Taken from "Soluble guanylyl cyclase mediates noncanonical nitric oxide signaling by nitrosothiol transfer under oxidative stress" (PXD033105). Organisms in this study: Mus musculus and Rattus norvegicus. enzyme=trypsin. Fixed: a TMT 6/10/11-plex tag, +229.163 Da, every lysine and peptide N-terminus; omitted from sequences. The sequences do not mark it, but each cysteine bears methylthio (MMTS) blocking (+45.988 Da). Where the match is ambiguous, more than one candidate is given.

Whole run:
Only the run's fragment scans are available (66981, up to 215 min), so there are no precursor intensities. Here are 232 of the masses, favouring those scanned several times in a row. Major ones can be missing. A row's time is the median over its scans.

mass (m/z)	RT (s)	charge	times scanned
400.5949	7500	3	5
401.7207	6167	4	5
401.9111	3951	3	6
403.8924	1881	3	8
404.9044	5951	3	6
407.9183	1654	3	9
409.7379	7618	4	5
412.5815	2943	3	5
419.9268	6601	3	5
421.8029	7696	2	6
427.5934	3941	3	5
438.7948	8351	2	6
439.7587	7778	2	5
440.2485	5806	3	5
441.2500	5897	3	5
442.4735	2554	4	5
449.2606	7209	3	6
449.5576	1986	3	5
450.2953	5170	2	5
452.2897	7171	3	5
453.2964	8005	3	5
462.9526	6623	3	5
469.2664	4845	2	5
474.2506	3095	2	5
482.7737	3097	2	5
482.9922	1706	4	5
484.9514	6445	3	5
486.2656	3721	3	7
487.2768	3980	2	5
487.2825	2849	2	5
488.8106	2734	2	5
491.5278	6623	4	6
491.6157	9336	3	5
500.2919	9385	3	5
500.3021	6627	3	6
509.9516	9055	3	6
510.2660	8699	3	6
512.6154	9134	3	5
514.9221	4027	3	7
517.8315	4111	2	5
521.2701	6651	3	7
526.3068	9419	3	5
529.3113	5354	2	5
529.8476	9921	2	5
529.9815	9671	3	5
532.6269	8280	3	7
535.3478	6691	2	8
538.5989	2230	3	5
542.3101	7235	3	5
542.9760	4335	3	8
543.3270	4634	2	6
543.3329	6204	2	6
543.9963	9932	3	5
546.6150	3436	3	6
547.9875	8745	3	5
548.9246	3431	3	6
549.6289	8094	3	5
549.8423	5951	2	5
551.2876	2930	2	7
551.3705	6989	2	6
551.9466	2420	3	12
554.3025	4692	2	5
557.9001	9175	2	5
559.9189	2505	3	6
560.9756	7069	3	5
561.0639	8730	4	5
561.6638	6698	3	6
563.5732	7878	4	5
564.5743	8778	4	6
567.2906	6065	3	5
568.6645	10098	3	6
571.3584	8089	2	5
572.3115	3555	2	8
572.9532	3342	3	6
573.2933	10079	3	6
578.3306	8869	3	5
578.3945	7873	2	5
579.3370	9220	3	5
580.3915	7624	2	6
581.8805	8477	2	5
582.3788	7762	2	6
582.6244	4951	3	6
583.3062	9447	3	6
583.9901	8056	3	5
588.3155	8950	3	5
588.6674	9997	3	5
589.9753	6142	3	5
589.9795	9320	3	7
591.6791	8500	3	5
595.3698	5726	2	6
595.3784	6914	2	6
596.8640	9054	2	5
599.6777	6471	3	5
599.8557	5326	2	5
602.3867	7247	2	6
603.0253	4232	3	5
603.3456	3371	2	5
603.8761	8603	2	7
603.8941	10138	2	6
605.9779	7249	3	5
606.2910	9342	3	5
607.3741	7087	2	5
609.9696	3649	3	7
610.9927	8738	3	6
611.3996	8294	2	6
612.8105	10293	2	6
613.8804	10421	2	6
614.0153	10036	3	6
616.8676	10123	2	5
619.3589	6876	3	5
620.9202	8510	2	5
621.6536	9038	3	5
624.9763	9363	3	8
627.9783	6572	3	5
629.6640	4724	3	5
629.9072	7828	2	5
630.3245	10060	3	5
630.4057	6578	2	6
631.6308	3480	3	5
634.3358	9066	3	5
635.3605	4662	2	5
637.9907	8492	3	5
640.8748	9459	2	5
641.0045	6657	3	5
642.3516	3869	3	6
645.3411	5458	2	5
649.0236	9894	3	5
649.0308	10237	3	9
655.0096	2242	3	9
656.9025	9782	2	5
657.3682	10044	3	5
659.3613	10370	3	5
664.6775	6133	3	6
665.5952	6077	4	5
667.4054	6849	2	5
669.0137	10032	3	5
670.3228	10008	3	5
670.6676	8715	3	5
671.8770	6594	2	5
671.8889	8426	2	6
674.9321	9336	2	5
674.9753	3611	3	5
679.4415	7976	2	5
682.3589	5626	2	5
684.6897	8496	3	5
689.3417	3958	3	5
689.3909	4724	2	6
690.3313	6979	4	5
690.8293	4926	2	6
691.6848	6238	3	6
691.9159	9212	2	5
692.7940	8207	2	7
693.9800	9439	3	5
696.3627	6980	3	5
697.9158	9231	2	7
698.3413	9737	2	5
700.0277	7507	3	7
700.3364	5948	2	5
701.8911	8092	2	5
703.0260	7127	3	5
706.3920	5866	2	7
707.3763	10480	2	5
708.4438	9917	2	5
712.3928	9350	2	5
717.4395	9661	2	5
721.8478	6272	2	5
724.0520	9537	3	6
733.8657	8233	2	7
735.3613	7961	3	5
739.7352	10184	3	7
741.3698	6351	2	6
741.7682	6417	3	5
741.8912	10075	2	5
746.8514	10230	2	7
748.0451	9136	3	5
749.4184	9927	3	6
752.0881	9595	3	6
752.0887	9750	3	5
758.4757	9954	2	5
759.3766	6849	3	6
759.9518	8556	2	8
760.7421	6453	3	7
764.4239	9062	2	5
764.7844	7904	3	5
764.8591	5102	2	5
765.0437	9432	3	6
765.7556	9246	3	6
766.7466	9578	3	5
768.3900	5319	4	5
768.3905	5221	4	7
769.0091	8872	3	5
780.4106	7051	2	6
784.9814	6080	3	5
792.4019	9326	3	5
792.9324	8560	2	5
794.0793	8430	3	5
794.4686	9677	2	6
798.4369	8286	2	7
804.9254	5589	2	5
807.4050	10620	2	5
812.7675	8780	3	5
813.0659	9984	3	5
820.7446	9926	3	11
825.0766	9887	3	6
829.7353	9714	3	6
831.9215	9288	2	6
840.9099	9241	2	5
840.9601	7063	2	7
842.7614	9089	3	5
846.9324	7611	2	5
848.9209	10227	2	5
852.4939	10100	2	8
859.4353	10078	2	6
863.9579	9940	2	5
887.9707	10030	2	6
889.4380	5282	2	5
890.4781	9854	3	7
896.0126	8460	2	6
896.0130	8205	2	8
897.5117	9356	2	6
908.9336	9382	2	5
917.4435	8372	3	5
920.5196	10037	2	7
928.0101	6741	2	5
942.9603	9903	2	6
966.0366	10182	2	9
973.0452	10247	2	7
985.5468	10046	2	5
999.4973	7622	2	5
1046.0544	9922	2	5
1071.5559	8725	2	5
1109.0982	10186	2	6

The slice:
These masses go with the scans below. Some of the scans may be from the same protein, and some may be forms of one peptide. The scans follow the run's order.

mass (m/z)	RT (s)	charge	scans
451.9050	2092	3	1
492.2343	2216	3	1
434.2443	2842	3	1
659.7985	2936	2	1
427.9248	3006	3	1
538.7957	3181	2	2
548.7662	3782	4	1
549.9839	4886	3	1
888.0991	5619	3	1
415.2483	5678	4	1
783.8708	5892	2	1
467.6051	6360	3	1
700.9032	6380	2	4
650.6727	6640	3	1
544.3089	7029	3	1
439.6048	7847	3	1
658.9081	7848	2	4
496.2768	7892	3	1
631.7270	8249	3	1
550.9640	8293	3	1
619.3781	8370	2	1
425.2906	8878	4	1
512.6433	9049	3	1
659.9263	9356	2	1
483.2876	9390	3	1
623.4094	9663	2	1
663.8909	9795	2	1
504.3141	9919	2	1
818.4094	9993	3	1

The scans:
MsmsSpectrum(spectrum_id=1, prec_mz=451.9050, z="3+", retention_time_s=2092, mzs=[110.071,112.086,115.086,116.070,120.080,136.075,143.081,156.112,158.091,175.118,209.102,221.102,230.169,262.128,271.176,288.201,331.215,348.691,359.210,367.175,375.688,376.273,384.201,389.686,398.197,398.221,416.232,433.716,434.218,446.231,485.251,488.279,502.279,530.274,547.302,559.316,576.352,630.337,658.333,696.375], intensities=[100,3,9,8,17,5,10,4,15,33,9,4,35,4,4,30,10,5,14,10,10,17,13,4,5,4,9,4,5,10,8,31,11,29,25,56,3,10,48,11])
Peptide call: EGNQHAAELR (secure, 99%)
Protein: Neurofibromin (Nf1, P97526, Rattus norvegicus)
Fragment ions: {"110.071": "imm H", "559.316": "y5", "658.333": "b4", "230.169": "whole tag", "175.118": "y1", "488.279": "y4", "288.201": "y2", "530.274": "b3", "158.091": "y1-NH3", "359.210": "b1", "696.375": "y6", "502.279": "a3", "331.215": "a1", "446.231": "parent-NH3³⁺", "143.081": "int. AA", "630.337": "a4", "115.086": "int. AA-CO", "209.102": "int. HA", "416.232": "b2", "348.691": "y6²⁺", "398.197": "b5²⁺", "389.686": "b5-NH3²⁺", "398.221": "b2-H2O", "271.176": "y2-NH3", "433.716": "b6²⁺", "112.086": "imm R-NH3"}

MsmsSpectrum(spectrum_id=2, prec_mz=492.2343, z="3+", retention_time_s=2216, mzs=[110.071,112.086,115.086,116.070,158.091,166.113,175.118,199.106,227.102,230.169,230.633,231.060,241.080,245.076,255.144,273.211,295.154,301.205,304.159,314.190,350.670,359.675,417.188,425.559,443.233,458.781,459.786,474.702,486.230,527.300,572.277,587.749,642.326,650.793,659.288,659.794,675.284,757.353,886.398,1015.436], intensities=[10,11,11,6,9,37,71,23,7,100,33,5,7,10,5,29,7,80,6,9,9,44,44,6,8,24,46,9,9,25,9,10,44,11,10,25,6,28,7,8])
Peptide call: APEDDEEERR (secure, 99%)
Protein: Mitochondrial inner membrane m-AAA protease component paraplegin (Spg7, Q7TT47, Rattus norvegicus)
Fragment ions: {"230.169": "whole tag", "301.205": "b1", "175.118": "y1", "359.675": "y5²⁺", "417.188": "y6²⁺", "642.326": "b4", "166.113": "y2²⁺", "230.633": "y3²⁺", "273.211": "a1", "757.353": "b5", "527.300": "b3", "199.106": "int. PE-CO", "112.086": "imm R-NH3", "650.793": "b9²⁺", "587.749": "y9²⁺", "245.076": "int. ED", "572.277": "y4-NH3", "350.670": "y5-H2O²⁺", "314.190": "y2-NH3", "486.230": "parent-H2O³⁺", "474.702": "y7²⁺", "158.091": "y1-NH3", "443.233": "y3-NH3", "1015.436": "b7", "886.398": "b6", "227.102": "int. PE", "295.154": "y4²⁺", "231.060": "int. DD"}

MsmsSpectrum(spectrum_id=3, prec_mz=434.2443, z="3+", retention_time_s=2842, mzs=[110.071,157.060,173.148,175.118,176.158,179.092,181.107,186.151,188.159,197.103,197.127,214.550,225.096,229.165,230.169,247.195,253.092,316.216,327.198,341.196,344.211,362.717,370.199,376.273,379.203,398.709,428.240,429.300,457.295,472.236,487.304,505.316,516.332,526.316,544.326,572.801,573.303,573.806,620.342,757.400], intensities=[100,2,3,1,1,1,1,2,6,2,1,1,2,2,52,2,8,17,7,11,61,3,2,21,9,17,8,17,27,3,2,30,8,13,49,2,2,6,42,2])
Peptide call: NLSHDEK (secure, 99%)
Protein: Transcription factor A, mitochondrial (Tfam, Q91ZW1, Rattus norvegicus)
Fragment ions: {"110.071": "imm H", "344.211": "b1", "230.169": "whole tag", "544.326": "b3", "620.342": "y3", "505.316": "y2", "457.295": "b2", "376.273": "y1", "429.300": "a2", "316.216": "a1", "398.709": "b5²⁺", "526.316": "b3-H2O", "341.196": "b4²⁺", "379.203": "y4²⁺", "516.332": "a3", "253.092": "int. HD", "428.240": "parent-H2O³⁺", "757.400": "y4", "225.096": "int. SH", "487.304": "y2-H2O", "197.103": "int. SH-CO", "370.199": "y4-H2O²⁺"}

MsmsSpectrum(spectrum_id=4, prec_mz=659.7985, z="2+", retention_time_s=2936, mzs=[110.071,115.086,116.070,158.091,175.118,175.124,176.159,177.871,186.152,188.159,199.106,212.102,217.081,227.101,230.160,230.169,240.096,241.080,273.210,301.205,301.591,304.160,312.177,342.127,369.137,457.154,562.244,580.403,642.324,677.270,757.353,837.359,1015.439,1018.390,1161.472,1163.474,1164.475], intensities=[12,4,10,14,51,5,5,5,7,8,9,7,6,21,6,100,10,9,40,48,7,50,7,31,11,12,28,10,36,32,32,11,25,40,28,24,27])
Relative to scan 2, the neutral mass is about 156.10 Da lighter. Recurring here: scan 2's b1, b4, b5, b7 and y1.
Peptide call: APEDDEEER (secure, 99%)
Protein: Mitochondrial inner membrane m-AAA protease component paraplegin (Spg7, Q7TT47, Rattus norvegicus)
Fragment ions: {"230.169": "whole tag", "175.118": "y1", "304.160": "y2", "301.205": "b1", "1018.390": "y8", "273.210": "a1", "642.324": "b4", "677.270": "y5", "757.353": "b5", "342.127": "int. PED", "562.244": "y4", "1015.439": "b7", "227.101": "int. PE", "158.091": "y1-NH3", "457.154": "int. PEDD", "199.106": "int. PE-CO"}

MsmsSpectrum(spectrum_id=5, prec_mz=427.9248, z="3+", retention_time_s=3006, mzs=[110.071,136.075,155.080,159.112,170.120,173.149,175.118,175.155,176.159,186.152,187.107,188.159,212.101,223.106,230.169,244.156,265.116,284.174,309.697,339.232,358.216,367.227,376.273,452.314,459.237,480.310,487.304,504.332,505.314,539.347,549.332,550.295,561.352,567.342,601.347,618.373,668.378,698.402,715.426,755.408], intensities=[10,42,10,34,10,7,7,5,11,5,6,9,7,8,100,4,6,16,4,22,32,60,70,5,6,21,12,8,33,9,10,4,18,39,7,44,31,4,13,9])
Peptide call: HLSPGGQK (secure, 99%)
Protein: Membrane-bound acylglycerophosphatidylinositol O-acyltransferase MBOAT7 (Mboat7, Q8CHK3, Mus musculus)
Fragment ions: {"230.169": "whole tag", "376.273": "y1", "367.227": "b1", "618.373": "y4", "567.342": "b3", "358.216": "y5²⁺", "339.232": "a1", "480.310": "b2", "561.352": "y3", "284.174": "b3²⁺", "715.426": "y5", "487.304": "y2-NH3", "549.332": "b3-H2O", "110.071": "imm H", "155.080": "int. PG", "539.347": "a3", "504.332": "y2", "601.347": "y4-NH3", "212.101": "int. PGG", "452.314": "a2", "244.156": "y2-NH3²⁺", "698.402": "y5-NH3"}

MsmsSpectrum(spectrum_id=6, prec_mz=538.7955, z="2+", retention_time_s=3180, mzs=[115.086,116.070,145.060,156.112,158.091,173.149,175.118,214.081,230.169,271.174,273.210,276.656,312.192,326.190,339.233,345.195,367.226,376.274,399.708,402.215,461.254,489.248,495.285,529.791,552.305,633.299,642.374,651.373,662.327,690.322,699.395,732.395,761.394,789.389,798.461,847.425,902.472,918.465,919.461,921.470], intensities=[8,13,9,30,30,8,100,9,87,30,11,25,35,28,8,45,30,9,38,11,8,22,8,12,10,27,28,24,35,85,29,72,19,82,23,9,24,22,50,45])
Peptide call: DGSSGGVIR (secure, 99%)
Protein: Proteasome subunit beta type-6 (Psmb6, P28073, Rattus norvegicus)
Fragment ions: {"175.118": "y1", "230.169": "whole tag", "690.322": "b6", "789.389": "b7", "732.395": "y8", "345.195": "b1", "662.327": "a6", "271.174": "y2-NH3", "158.091": "y1-NH3", "633.299": "b5", "902.472": "b8", "489.248": "b3", "761.394": "a7", "529.791": "parent-H2O²⁺", "402.215": "b2", "145.060": "int. GS", "461.254": "a3"}

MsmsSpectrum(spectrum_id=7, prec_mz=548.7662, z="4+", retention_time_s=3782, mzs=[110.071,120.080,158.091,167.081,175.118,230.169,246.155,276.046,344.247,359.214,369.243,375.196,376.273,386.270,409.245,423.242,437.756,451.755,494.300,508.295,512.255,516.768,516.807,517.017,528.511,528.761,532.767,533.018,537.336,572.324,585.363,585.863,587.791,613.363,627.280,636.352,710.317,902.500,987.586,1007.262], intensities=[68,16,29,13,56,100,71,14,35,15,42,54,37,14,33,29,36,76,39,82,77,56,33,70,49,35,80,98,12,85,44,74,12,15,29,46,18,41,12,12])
Peptide call: RPFSQGLQQM(ox)M(ox)DHEAR (secure, 99%)
Protein: Mitochondrial inner membrane m-AAA protease component paraplegin (Spg7, Q7TT47, Rattus norvegicus)
Fragment ions: {"230.169": "whole tag", "533.018": "parent-CH4SO⁴⁺+i", "572.324": "b8²⁺", "508.295": "b7²⁺", "532.767": "parent-CH4SO⁴⁺", "512.255": "y4", "451.755": "b6²⁺", "246.155": "y2", "110.071": "imm H", "175.118": "y1", "375.196": "y3", "636.352": "b9²⁺", "902.500": "b6", "627.280": "y5", "423.242": "b5²⁺", "158.091": "y1-NH3", "710.317": "y6-CH4SO", "120.080": "imm F", "359.214": "b4²⁺", "613.363": "b3-NH3", "386.270": "b1"}

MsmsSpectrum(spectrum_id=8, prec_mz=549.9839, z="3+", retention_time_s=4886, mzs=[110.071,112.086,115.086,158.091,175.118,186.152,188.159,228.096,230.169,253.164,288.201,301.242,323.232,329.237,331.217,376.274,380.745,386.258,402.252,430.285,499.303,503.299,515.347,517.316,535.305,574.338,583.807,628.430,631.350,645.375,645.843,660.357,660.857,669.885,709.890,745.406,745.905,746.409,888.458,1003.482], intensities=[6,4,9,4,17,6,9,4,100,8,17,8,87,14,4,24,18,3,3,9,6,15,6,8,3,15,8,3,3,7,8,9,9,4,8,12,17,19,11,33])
Peptide call: VTSGAQDDLRK (secure, 99%)
Protein: Mitochondrial inner membrane m-AAA protease component paraplegin (Spg7, Q7TT47, Rattus norvegicus)
Fragment ions: {"230.169": "whole tag", "323.232": "y3²⁺", "1003.482": "b8", "376.274": "y1", "380.745": "y4²⁺", "574.338": "b4", "329.237": "b1", "888.458": "b7", "660.857": "y10²⁺+i", "430.285": "b2", "660.357": "y10²⁺", "517.316": "b3", "301.242": "a1", "645.375": "b5", "515.347": "y2-NH3", "499.303": "b3-H2O", "112.086": "imm R-NH3", "628.430": "y3-NH3"}

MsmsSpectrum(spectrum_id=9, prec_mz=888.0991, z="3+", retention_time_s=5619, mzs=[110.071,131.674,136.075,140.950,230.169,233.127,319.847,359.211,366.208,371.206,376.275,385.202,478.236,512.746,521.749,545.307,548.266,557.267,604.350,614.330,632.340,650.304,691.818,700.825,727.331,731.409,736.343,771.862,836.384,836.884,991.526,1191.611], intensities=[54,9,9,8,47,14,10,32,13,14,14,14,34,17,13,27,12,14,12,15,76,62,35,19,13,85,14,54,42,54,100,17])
Peptide call: EVSSHEGSAADTAAEPYPEEK (secure, 99%)
Protein: Calcium uptake protein 1, mitochondrial (Micu1, Q6P6Q9, Rattus norvegicus)
Fragment ions: {"991.526": "y6", "731.409": "y4", "632.340": "b4", "650.304": "b11²⁺", "836.884": "b15²⁺+i", "110.071": "imm H", "771.862": "b14²⁺", "230.169": "whole tag", "836.384": "b15²⁺", "691.818": "b12-H2O²⁺", "478.236": "b7²⁺", "359.211": "b1", "545.307": "b3", "700.825": "b12²⁺", "512.746": "b8-H2O²⁺", "1191.611": "y8", "614.330": "b4-H2O", "376.275": "y1", "557.267": "b9²⁺", "385.202": "b5²⁺", "736.343": "b13²⁺", "366.208": "y4²⁺", "727.331": "b13-H2O²⁺", "521.749": "b8²⁺", "548.266": "b9-H2O²⁺", "604.350": "a4", "136.075": "imm Y"}

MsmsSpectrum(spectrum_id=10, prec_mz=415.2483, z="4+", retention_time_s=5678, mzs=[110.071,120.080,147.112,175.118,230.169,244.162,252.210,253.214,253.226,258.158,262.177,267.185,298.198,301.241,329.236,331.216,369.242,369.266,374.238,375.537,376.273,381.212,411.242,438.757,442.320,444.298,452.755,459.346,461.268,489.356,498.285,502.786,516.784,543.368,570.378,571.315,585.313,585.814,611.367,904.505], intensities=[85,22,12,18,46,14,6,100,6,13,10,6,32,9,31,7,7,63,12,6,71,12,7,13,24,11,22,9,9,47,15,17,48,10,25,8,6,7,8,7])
Peptide call: REIFEQHLK (secure, 99%)
Protein: Mitochondrial inner membrane m-AAA protease component paraplegin (Spg7, Q7TT47, Rattus norvegicus)
Fragment ions: {"110.071": "imm H", "376.273": "y1", "516.784": "b6²⁺", "489.356": "y2", "230.169": "whole tag", "120.080": "imm F", "452.755": "b5²⁺", "498.285": "b2-NH3", "258.158": "b2²⁺", "611.367": "b3-NH3", "585.814": "b7²⁺+i", "904.505": "b5", "585.313": "b7²⁺"}

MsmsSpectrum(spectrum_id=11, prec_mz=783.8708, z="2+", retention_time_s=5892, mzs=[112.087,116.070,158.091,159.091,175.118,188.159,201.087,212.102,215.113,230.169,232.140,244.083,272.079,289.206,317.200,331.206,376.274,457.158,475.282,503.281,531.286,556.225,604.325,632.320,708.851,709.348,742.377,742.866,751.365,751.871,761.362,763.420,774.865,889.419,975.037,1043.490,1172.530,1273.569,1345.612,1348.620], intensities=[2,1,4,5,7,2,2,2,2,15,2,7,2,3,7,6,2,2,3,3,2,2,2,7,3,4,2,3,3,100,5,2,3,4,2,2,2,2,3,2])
Peptide call: SWEEQM(ox)AEVGR (secure, 99%)
Protein: Transcription factor A, mitochondrial (Tfam, Q91ZW1, Rattus norvegicus)
Fragment ions: {"751.871": "parent-CH4SO²⁺", "230.169": "whole tag", "175.118": "y1", "632.320": "b3", "317.200": "b1", "331.206": "y3", "159.091": "imm W", "761.362": "b4", "889.419": "b5", "158.091": "y1-NH3", "289.206": "a1", "503.281": "b2", "475.282": "a2", "774.865": "parent-H2O²⁺", "215.113": "y2-NH3", "531.286": "y5", "604.325": "a3", "232.140": "y2", "1172.530": "b8-CH4SO", "1043.490": "b7-CH4SO", "742.377": "y7-CH4SO", "112.087": "imm R-NH3"}

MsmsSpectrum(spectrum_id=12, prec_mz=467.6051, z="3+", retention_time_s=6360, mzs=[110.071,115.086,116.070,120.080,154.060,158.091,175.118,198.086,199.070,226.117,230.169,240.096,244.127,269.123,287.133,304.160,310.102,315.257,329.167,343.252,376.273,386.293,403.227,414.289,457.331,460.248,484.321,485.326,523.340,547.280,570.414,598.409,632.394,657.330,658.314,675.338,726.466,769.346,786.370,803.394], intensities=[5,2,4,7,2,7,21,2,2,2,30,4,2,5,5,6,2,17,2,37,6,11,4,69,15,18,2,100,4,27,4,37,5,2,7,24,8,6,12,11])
Peptide call: LAAIQQSGVER (secure, 99%)
Protein: Proteasome subunit beta type-6 (Psmb6, P28073, Rattus norvegicus)
Fragment ions: {"485.326": "b3", "414.289": "b2", "343.252": "b1", "598.409": "b4", "230.169": "whole tag", "547.280": "y5", "675.338": "y6", "175.118": "y1", "460.248": "y4", "315.257": "a1", "457.331": "a3", "786.370": "y7-NH3", "386.293": "a2", "803.394": "y7", "726.466": "b5", "158.091": "y1-NH3", "658.314": "y6-NH3", "304.160": "y2", "287.133": "y2-NH3", "570.414": "a4", "403.227": "y3", "244.127": "int. SGV", "226.117": "int. SGV-H2O", "329.167": "y6-H2O²⁺", "657.330": "y6-H2O"}

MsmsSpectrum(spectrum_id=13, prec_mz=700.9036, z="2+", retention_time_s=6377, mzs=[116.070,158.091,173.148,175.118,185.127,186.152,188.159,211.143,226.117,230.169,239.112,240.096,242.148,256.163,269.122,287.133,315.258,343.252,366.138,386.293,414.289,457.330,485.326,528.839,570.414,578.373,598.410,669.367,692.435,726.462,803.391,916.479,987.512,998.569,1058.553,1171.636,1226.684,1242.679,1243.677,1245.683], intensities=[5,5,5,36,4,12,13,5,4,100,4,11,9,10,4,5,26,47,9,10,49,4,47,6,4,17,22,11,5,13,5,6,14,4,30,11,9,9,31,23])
The same neutral mass as scan 12, at another charge and at about the same time. The peaks in common include scan 12's b1, b2, b3, b4, b5, y1 and y7.
Peptide call: LAAIQQSGVER (secure, 99%)
Protein: Proteasome subunit beta type-6 (Psmb6, P28073, Rattus norvegicus)
Fragment ions: {"230.169": "whole tag", "414.289": "b2", "343.252": "b1", "485.326": "b3", "175.118": "y1", "1058.553": "y10", "315.258": "a1", "598.410": "b4", "987.512": "y9", "726.462": "b5", "256.163": "int. AAI", "386.293": "a2", "1226.684": "b10", "242.148": "int. IQ", "916.479": "y8", "287.133": "y2-NH3", "158.091": "y1-NH3", "803.391": "y7", "998.569": "b8", "570.414": "a4", "185.127": "int. AI", "457.330": "a3"}

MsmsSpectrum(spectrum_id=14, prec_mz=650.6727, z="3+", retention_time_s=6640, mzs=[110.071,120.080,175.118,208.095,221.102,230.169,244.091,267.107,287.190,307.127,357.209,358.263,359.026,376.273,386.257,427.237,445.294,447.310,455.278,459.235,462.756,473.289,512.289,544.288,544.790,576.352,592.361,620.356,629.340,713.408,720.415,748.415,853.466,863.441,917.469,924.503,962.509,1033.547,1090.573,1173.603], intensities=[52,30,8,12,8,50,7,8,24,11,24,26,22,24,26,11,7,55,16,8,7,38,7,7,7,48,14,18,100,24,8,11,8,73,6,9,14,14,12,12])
Peptide call: GVSFQDVAGM(ox)HEAK (secure, 99%)
Protein: Mitochondrial inner membrane m-AAA protease component paraplegin (Spg7, Q7TT47, Rattus norvegicus)
Fragment ions: {"629.340": "parent-CH4SO³⁺", "863.441": "b6", "447.310": "y2", "110.071": "imm H", "230.169": "whole tag", "576.352": "y3", "473.289": "b3", "120.080": "imm F", "358.263": "a2", "386.257": "b2", "376.273": "y1", "713.408": "y4", "287.190": "b1", "357.209": "y4²⁺", "620.356": "b4", "455.278": "b3-H2O", "962.509": "b7", "592.361": "a4", "1033.547": "b8", "1090.573": "b9", "1173.603": "b10-CH4SO", "427.237": "y6-CH4SO²⁺", "748.415": "b5", "924.503": "y7-CH4SO", "853.466": "y6-CH4SO", "720.415": "a5", "267.107": "int. HE", "459.235": "y6²⁺", "244.091": "int. QD", "544.790": "y8²⁺+i", "544.288": "y8²⁺", "512.289": "y8-CH4SO²⁺", "445.294": "a3", "917.469": "y6"}

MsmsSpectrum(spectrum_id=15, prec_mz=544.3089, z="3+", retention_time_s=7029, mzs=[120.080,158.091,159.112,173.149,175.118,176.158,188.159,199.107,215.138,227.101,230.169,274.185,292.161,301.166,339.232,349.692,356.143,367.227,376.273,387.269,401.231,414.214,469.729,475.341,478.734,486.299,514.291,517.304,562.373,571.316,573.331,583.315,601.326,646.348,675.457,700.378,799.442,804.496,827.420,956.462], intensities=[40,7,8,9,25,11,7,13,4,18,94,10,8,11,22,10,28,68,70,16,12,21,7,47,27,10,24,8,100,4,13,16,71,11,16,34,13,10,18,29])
Peptide call: HFSPEEISVK (secure, 99%)
Protein: Heat shock protein beta-6 (Hspb6, P97541, Rattus norvegicus)
Fragment ions: {"562.373": "y3", "230.169": "whole tag", "601.326": "b3", "376.273": "y1", "367.227": "b1", "475.341": "y2", "120.080": "imm F", "956.462": "b6", "356.143": "int. PEE", "478.734": "b6²⁺", "514.291": "b2", "339.232": "a1", "414.214": "b5²⁺", "227.101": "int. PE", "827.420": "b5", "583.315": "b3-H2O", "675.457": "y4", "573.331": "a3", "199.107": "int. PE-CO", "301.166": "b3²⁺", "804.496": "y5", "486.299": "a2", "349.692": "b4²⁺", "292.161": "b3-H2O²⁺", "469.729": "b6-H2O²⁺"}

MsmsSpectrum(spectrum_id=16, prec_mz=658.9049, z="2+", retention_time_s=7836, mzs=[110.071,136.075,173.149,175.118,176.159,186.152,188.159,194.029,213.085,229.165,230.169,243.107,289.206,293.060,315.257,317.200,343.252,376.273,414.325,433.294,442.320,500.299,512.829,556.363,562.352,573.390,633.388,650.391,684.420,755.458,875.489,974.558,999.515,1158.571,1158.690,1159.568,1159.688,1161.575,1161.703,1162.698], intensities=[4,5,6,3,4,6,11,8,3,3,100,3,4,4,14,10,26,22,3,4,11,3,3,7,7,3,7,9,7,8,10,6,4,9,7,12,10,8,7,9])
Peptide call: LVNQAWK (secure, 99%)
Protein: Transcription factor A, mitochondrial (Tfam, Q91ZW1, Rattus norvegicus)
Fragment ions: {"230.169": "whole tag", "343.252": "b1", "376.273": "y1", "315.257": "a1", "442.320": "b2", "875.489": "y5", "650.391": "parent-NH3²⁺", "755.458": "b5", "556.363": "b3", "633.388": "y3", "562.352": "y2", "684.420": "b4", "974.558": "y6", "414.325": "a2"}

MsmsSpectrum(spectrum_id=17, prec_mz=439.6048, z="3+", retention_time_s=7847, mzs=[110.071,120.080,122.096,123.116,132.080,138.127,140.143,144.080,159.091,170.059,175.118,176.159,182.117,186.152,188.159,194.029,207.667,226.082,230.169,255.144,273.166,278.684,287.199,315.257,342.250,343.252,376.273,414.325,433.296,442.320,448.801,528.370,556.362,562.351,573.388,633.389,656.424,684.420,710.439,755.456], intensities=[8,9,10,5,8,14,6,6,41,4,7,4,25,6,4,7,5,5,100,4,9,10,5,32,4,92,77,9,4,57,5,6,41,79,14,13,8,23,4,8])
The same neutral mass as scan 16, in a different charge state and at about the same time. Shared peaks include that scan's b1, b2, b3, b4, b5, y1, y2 and y3.
Peptide call: LVNQAWK (secure, 99%)
Protein: Transcription factor A, mitochondrial (Tfam, Q91ZW1, Rattus norvegicus)
Fragment ions: {"230.169": "whole tag", "343.252": "b1", "562.351": "y2", "376.273": "y1", "442.320": "b2", "556.362": "b3", "159.091": "imm W", "315.257": "a1", "684.420": "b4", "633.389": "y3", "414.325": "a2", "273.166": "y2-NH3²⁺", "656.424": "a4", "755.456": "b5", "528.370": "a3"}

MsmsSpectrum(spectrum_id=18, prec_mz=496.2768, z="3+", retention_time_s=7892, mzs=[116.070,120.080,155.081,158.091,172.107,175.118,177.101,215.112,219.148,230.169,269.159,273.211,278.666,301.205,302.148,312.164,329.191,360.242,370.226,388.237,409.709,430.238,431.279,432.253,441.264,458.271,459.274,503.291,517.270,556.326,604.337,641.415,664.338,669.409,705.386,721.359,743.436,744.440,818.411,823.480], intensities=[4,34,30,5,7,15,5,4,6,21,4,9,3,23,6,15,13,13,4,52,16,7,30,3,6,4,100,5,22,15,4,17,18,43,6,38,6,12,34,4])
Peptide call: ASAPLPGFSTPGR (secure, 99%)
Protein: Heat shock protein beta-6 (Hspb6, P97541, Rattus norvegicus)
Fragment ions: {"459.274": "b3", "388.237": "b2", "669.409": "b5", "721.359": "y7", "818.411": "y8", "120.080": "imm F", "155.081": "int. PG", "431.279": "a3", "301.205": "b1", "517.270": "y5", "230.169": "whole tag", "664.338": "y6", "641.415": "a5", "409.709": "y8²⁺", "312.164": "y3-NH3", "556.326": "b4", "175.118": "y1", "329.191": "y3", "360.242": "a2", "273.211": "a1", "430.238": "y4", "441.264": "b3-H2O", "302.148": "int. PGF", "158.091": "y1-NH3", "370.226": "b2-H2O", "215.112": "y2-NH3", "823.480": "b7"}

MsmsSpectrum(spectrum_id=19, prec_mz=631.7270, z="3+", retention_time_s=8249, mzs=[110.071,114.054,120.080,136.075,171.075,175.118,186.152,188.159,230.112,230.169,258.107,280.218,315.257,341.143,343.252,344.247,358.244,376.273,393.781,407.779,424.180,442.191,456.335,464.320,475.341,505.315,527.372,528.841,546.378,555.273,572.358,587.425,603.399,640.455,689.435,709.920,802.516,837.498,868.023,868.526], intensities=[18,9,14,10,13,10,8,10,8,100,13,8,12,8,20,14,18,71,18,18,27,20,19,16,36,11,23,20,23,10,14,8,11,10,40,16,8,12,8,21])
Peptide call: KQVLESFQVK (secure, 99%)
Protein: CD9 antigen (Cd9, P40241, Rattus norvegicus)
Fragment ions: {"230.169": "whole tag", "376.273": "y1", "475.341": "y2", "528.841": "b5²⁺", "407.779": "b3²⁺", "358.244": "b2²⁺", "709.920": "b8²⁺", "464.320": "b4²⁺", "120.080": "imm F", "572.358": "b6²⁺", "837.498": "y5", "603.399": "y3", "587.425": "b1"}

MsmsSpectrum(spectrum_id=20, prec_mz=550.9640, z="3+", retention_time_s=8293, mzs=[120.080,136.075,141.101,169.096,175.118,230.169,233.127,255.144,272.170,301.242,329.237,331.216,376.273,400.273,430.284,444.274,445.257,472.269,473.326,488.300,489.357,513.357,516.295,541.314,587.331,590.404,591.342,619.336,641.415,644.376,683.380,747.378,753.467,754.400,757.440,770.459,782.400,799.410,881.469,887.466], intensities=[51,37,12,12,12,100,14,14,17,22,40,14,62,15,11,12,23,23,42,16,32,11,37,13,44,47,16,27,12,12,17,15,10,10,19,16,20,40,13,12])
Peptide call: TNAALGFSQM(ox)LPR (secure, 99%)
Protein: Mitochondrial inner membrane m-AAA protease component paraplegin (Spg7, Q7TT47, Rattus norvegicus)
Fragment ions: {"230.169": "whole tag", "120.080": "imm F", "587.331": "b4", "516.295": "b3", "445.257": "b2", "757.440": "b6", "272.170": "y2", "683.380": "y6-CH4SO", "488.300": "a3", "747.378": "y6", "331.216": "b1", "255.144": "y2-NH3", "175.118": "y1", "887.466": "y8-CH4SO"}

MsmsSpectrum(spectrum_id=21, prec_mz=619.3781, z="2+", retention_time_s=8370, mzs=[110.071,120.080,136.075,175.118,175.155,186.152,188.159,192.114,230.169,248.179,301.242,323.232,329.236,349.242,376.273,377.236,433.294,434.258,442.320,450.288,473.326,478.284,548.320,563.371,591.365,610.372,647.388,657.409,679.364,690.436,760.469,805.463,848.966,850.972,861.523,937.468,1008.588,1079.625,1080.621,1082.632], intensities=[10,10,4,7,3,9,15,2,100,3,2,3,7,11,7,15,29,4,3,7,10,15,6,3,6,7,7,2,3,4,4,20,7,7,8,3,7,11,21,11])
Peptide call: FTIVDGK (secure, 99%)
Protein: Mitochondrial inner membrane m-AAA protease component paraplegin (Spg7, Q7TT47, Rattus norvegicus)
Fragment ions: {"230.169": "whole tag", "433.294": "y2", "805.463": "b5", "377.236": "b1", "478.284": "b2", "349.242": "a1", "120.080": "imm F", "861.523": "y6", "647.388": "y4", "450.288": "a2", "610.372": "parent-H2O²⁺", "376.273": "y1", "591.365": "b3", "548.320": "y3", "760.469": "y5", "690.436": "b4", "563.371": "a3"}

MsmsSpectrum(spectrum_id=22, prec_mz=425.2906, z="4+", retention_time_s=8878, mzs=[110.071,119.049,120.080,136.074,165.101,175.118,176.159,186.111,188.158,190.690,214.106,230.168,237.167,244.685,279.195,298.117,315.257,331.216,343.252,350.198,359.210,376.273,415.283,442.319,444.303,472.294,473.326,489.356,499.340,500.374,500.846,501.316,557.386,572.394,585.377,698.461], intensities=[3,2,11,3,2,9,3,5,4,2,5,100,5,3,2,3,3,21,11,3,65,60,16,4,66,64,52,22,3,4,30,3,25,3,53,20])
Peptide call: ELILLGKPK (secure, 99%)
Protein: Transcription factor A, mitochondrial (Tfam, Q91ZW1, Rattus norvegicus)
Fragment ions: {"230.168": "whole tag", "444.303": "y4²⁺", "359.210": "b1", "472.294": "b2", "376.273": "y1", "585.377": "b3", "473.326": "y2", "500.846": "y5²⁺", "557.386": "y6²⁺", "331.216": "a1", "698.461": "b4", "415.283": "int. GK", "237.167": "y2²⁺"}

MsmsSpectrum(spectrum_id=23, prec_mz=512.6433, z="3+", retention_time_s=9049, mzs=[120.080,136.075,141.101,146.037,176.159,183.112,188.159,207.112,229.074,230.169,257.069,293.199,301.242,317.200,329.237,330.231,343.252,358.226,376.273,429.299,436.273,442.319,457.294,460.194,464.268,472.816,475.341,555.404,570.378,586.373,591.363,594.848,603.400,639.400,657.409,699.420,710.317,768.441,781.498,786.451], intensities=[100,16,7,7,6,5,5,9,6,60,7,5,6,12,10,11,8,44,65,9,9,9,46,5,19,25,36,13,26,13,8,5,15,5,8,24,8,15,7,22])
Relative to scan 19, this peptide measures about 357.25 Da lighter. The peaks in common include that scan's y1, y2 and y3.
Peptide call: QVLESFQVK (secure, 99%)
Protein: CD9 antigen (Cd9, P40241, Rattus norvegicus)
Fragment ions: {"120.080": "imm F", "376.273": "y1", "230.169": "whole tag", "457.294": "b2", "358.226": "b1", "475.341": "y2", "570.378": "b3", "699.420": "b4", "786.451": "b5", "603.400": "y3", "768.441": "b5-H2O", "586.373": "y3-NH3", "330.231": "a1", "429.299": "a2"}

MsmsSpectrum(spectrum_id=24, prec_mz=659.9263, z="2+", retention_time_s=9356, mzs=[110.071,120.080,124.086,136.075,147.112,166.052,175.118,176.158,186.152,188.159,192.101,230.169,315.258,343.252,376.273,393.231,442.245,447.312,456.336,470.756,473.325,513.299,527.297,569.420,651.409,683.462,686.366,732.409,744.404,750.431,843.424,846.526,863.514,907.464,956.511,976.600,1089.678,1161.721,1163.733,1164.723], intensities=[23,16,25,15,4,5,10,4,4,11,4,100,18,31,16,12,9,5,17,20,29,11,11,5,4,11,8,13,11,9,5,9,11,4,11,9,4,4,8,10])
Peptide call: LILNYPK (secure, 99%)
Protein: Neurofibromin (Nf1, P97526, Rattus norvegicus)
Fragment ions: {"230.169": "whole tag", "343.252": "b1", "473.325": "y2", "315.258": "a1", "456.336": "b2", "376.273": "y1", "136.075": "imm Y", "683.462": "b4", "863.514": "y5", "750.431": "y4", "846.526": "b5", "976.600": "y6", "569.420": "b3", "651.409": "parent-NH3²⁺"}

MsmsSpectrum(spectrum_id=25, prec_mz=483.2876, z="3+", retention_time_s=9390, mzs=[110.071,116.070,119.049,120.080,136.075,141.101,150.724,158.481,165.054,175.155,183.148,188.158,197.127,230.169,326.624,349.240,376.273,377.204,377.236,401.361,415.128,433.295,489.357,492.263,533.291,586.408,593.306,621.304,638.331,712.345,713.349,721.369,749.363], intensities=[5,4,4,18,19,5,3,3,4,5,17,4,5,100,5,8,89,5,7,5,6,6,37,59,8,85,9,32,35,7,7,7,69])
Peptide call: FDEQLPIK (secure, 99%)
Protein: Neurofibromin (Nf1, P97526, Rattus norvegicus)
Fragment ions: {"230.169": "whole tag", "376.273": "y1", "586.408": "y3", "749.363": "b4", "492.263": "b2", "489.357": "y2", "621.304": "b3", "120.080": "imm F", "593.306": "a3", "349.240": "a1", "721.369": "a4", "377.236": "b1"}

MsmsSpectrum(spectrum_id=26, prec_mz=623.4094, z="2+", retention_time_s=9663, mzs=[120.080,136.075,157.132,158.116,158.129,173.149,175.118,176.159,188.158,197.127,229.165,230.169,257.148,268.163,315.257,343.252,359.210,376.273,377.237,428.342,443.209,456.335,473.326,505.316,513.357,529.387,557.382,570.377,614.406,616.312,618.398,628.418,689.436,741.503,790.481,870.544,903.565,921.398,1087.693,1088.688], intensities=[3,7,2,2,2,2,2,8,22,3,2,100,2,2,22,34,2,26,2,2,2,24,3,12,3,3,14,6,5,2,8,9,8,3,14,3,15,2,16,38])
Peptide call: LLTALEK (outside chance, 35%); alternatively ILTALEK (outside chance, 30%); alternatively IITALEK (outside chance, 30%)
Mass alone cannot separate the I and L versions.
Protein: UPF0764 protein C16orf89 homolog (Q3UST5, Mus musculus) (or a close relative)
Fragment ions (first sequence): {"230.169": "whole tag", "343.252": "b1", "376.273": "y1", "456.335": "b2", "315.257": "a1", "903.565": "y6", "790.481": "y5", "557.382": "b3", "505.316": "y2", "628.418": "b4", "618.398": "y3", "689.436": "y4", "614.406": "parent-H2O²⁺", "870.544": "b6", "741.503": "b5", "529.387": "a3", "428.342": "a2"}

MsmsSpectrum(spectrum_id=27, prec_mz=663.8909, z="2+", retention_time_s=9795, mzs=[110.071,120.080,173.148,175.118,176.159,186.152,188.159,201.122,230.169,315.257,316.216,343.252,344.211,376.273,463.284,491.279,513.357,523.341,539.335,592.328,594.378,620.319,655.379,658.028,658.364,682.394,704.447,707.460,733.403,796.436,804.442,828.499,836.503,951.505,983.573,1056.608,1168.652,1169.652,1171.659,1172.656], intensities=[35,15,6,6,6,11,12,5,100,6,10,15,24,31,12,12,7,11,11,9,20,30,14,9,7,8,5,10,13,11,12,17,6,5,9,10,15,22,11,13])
Peptide call: NFEIAFK (secure, 99%)
Protein: Calcium uptake protein 1, mitochondrial (Micu1, Q6P6Q9, Rattus norvegicus)
Fragment ions: {"230.169": "whole tag", "376.273": "y1", "620.319": "b3", "344.211": "b1", "594.378": "y3", "120.080": "imm F", "655.379": "parent-NH3²⁺", "733.403": "b4", "804.442": "b5", "463.284": "a2", "491.279": "b2", "523.341": "y2", "707.460": "y4", "316.216": "a1", "592.328": "a3", "983.573": "y6", "836.503": "y5", "951.505": "b6"}

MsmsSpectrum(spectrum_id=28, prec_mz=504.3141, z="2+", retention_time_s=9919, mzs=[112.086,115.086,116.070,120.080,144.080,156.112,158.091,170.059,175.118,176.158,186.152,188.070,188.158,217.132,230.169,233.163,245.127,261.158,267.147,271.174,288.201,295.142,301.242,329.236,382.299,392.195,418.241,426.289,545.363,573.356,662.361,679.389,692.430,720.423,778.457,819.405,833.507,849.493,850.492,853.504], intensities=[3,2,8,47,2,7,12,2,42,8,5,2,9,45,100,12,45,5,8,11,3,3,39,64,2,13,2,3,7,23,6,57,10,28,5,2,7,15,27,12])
Peptide call: unassigned

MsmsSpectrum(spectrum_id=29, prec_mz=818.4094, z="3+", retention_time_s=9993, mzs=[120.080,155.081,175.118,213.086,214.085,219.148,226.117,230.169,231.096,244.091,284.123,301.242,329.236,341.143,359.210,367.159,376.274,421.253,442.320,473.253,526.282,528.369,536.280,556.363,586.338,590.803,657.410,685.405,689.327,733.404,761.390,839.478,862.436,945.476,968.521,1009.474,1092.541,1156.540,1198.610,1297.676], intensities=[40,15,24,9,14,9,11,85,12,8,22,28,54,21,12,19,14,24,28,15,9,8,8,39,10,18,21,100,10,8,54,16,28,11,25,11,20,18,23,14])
Peptide call: VINEPGETEVFM(ox)TPQDFVR (secure, 99%)
Protein: Calcium uptake protein 1, mitochondrial (Micu1, Q6P6Q9, Rattus norvegicus)
Fragment ions: {"685.405": "b4", "230.169": "whole tag", "761.390": "y6", "329.236": "b1", "120.080": "imm F", "556.363": "b3", "442.320": "b2", "301.242": "a1", "862.436": "y7", "968.521": "b7", "421.253": "y3", "175.118": "y1", "1198.610": "b9", "284.123": "int. EPG", "657.410": "a4", "341.143": "int. NEP", "1092.541": "y9-CH4SO", "1156.540": "y9", "839.478": "b6", "155.081": "int. PG", "1297.676": "b10", "231.096": "int. ET", "945.476": "y8-CH4SO", "1009.474": "y8", "226.117": "int. PQ", "213.086": "int. ET-H2O", "536.280": "y4", "244.091": "int. NE", "528.369": "a3"}

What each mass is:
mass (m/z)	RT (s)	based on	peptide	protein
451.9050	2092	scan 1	EGNQHAAELR	Nf1
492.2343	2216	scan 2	APEDDEEERR	Spg7
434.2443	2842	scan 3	NLSHDEK	Tfam
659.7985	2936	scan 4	APEDDEEER	Spg7
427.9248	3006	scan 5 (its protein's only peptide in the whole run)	HLSPGGQK	Mboat7 (rests on one peptide)
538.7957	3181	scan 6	DGSSGGVIR	Psmb6
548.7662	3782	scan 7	RPFSQGLQQM(ox)M(ox)DHEAR	Spg7
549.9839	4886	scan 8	VTSGAQDDLRK	Spg7
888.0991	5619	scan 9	EVSSHEGSAADTAAEPYPEEK	Micu1
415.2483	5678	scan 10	REIFEQHLK	Spg7
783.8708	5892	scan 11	SWEEQM(ox)AEVGR	Tfam
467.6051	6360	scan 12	LAAIQQSGVER	Psmb6
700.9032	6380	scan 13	LAAIQQSGVER	Psmb6
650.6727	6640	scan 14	GVSFQDVAGM(ox)HEAK	Spg7
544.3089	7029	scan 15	HFSPEEISVK	Hspb6
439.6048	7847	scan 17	LVNQAWK	Tfam
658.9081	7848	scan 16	LVNQAWK	Tfam
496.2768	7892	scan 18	ASAPLPGFSTPGR	Hspb6
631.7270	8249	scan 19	KQVLESFQVK	Cd9
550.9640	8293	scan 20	TNAALGFSQM(ox)LPR	Spg7
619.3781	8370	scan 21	FTIVDGK	Spg7
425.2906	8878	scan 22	ELILLGKPK	Tfam
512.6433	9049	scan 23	QVLESFQVK	Cd9
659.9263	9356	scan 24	LILNYPK	Nf1
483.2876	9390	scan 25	FDEQLPIK	Nf1
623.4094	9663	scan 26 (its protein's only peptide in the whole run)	LLTALEK (I or L uncertain)	UPF0764 protein C16orf89 homolog (Q3UST5) (or a close relative) (rests on one peptide)
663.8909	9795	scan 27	NFEIAFK	Micu1
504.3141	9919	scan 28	unassigned	-
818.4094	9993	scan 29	VINEPGETEVFM(ox)TPQDFVR	Micu1

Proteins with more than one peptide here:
- Scans 1, 24 and 25: 3 peptides of Neurofibromin (Nf1, P97526, Rattus norvegicus). These scans cover residues 17-24, 126-135 and 792-798 of its 2820 residues.
- Scans 2, 4, 7, 8, 10, 14, 20 and 21: 8 peptides of Mitochondrial inner membrane m-AAA protease component paraplegin (Spg7, Q7TT47, Rattus norvegicus). These scans cover residues 120-129, 295-301, 305-318, 486-494, 600-612, 643-653 and 689-704 of its 781 residues.
- Scans 3, 11, 16, 17 and 22: 4 peptides of Transcription factor A, mitochondrial (Tfam, Q91ZW1, Rattus norvegicus). These scans cover residues 147-155, 183-196 and 216-226 of its 244 residues.
- Scans 6, 12 and 13: 2 peptides of Proteasome subunit beta type-6 (Psmb6, P28073, Rattus norvegicus). These scans cover residues 200-219 of its 238 residues.
- Scans 9, 27 and 29: 3 peptides of Calcium uptake protein 1, mitochondrial (Micu1, Q6P6Q9, Rattus norvegicus). These scans cover residues 81-101, 138-156 and 224-230 of its 477 residues.
- Scans 15 and 18: 2 peptides of Heat shock protein beta-6 (Hspb6, P97541, Rattus norvegicus). These scans cover residues 15-27 and 82-91 of its 162 residues.
- Scans 19 and 23: 2 peptides of CD9 antigen (Cd9, P40241, Rattus norvegicus). These scans cover residues 168-177 of its 226 residues.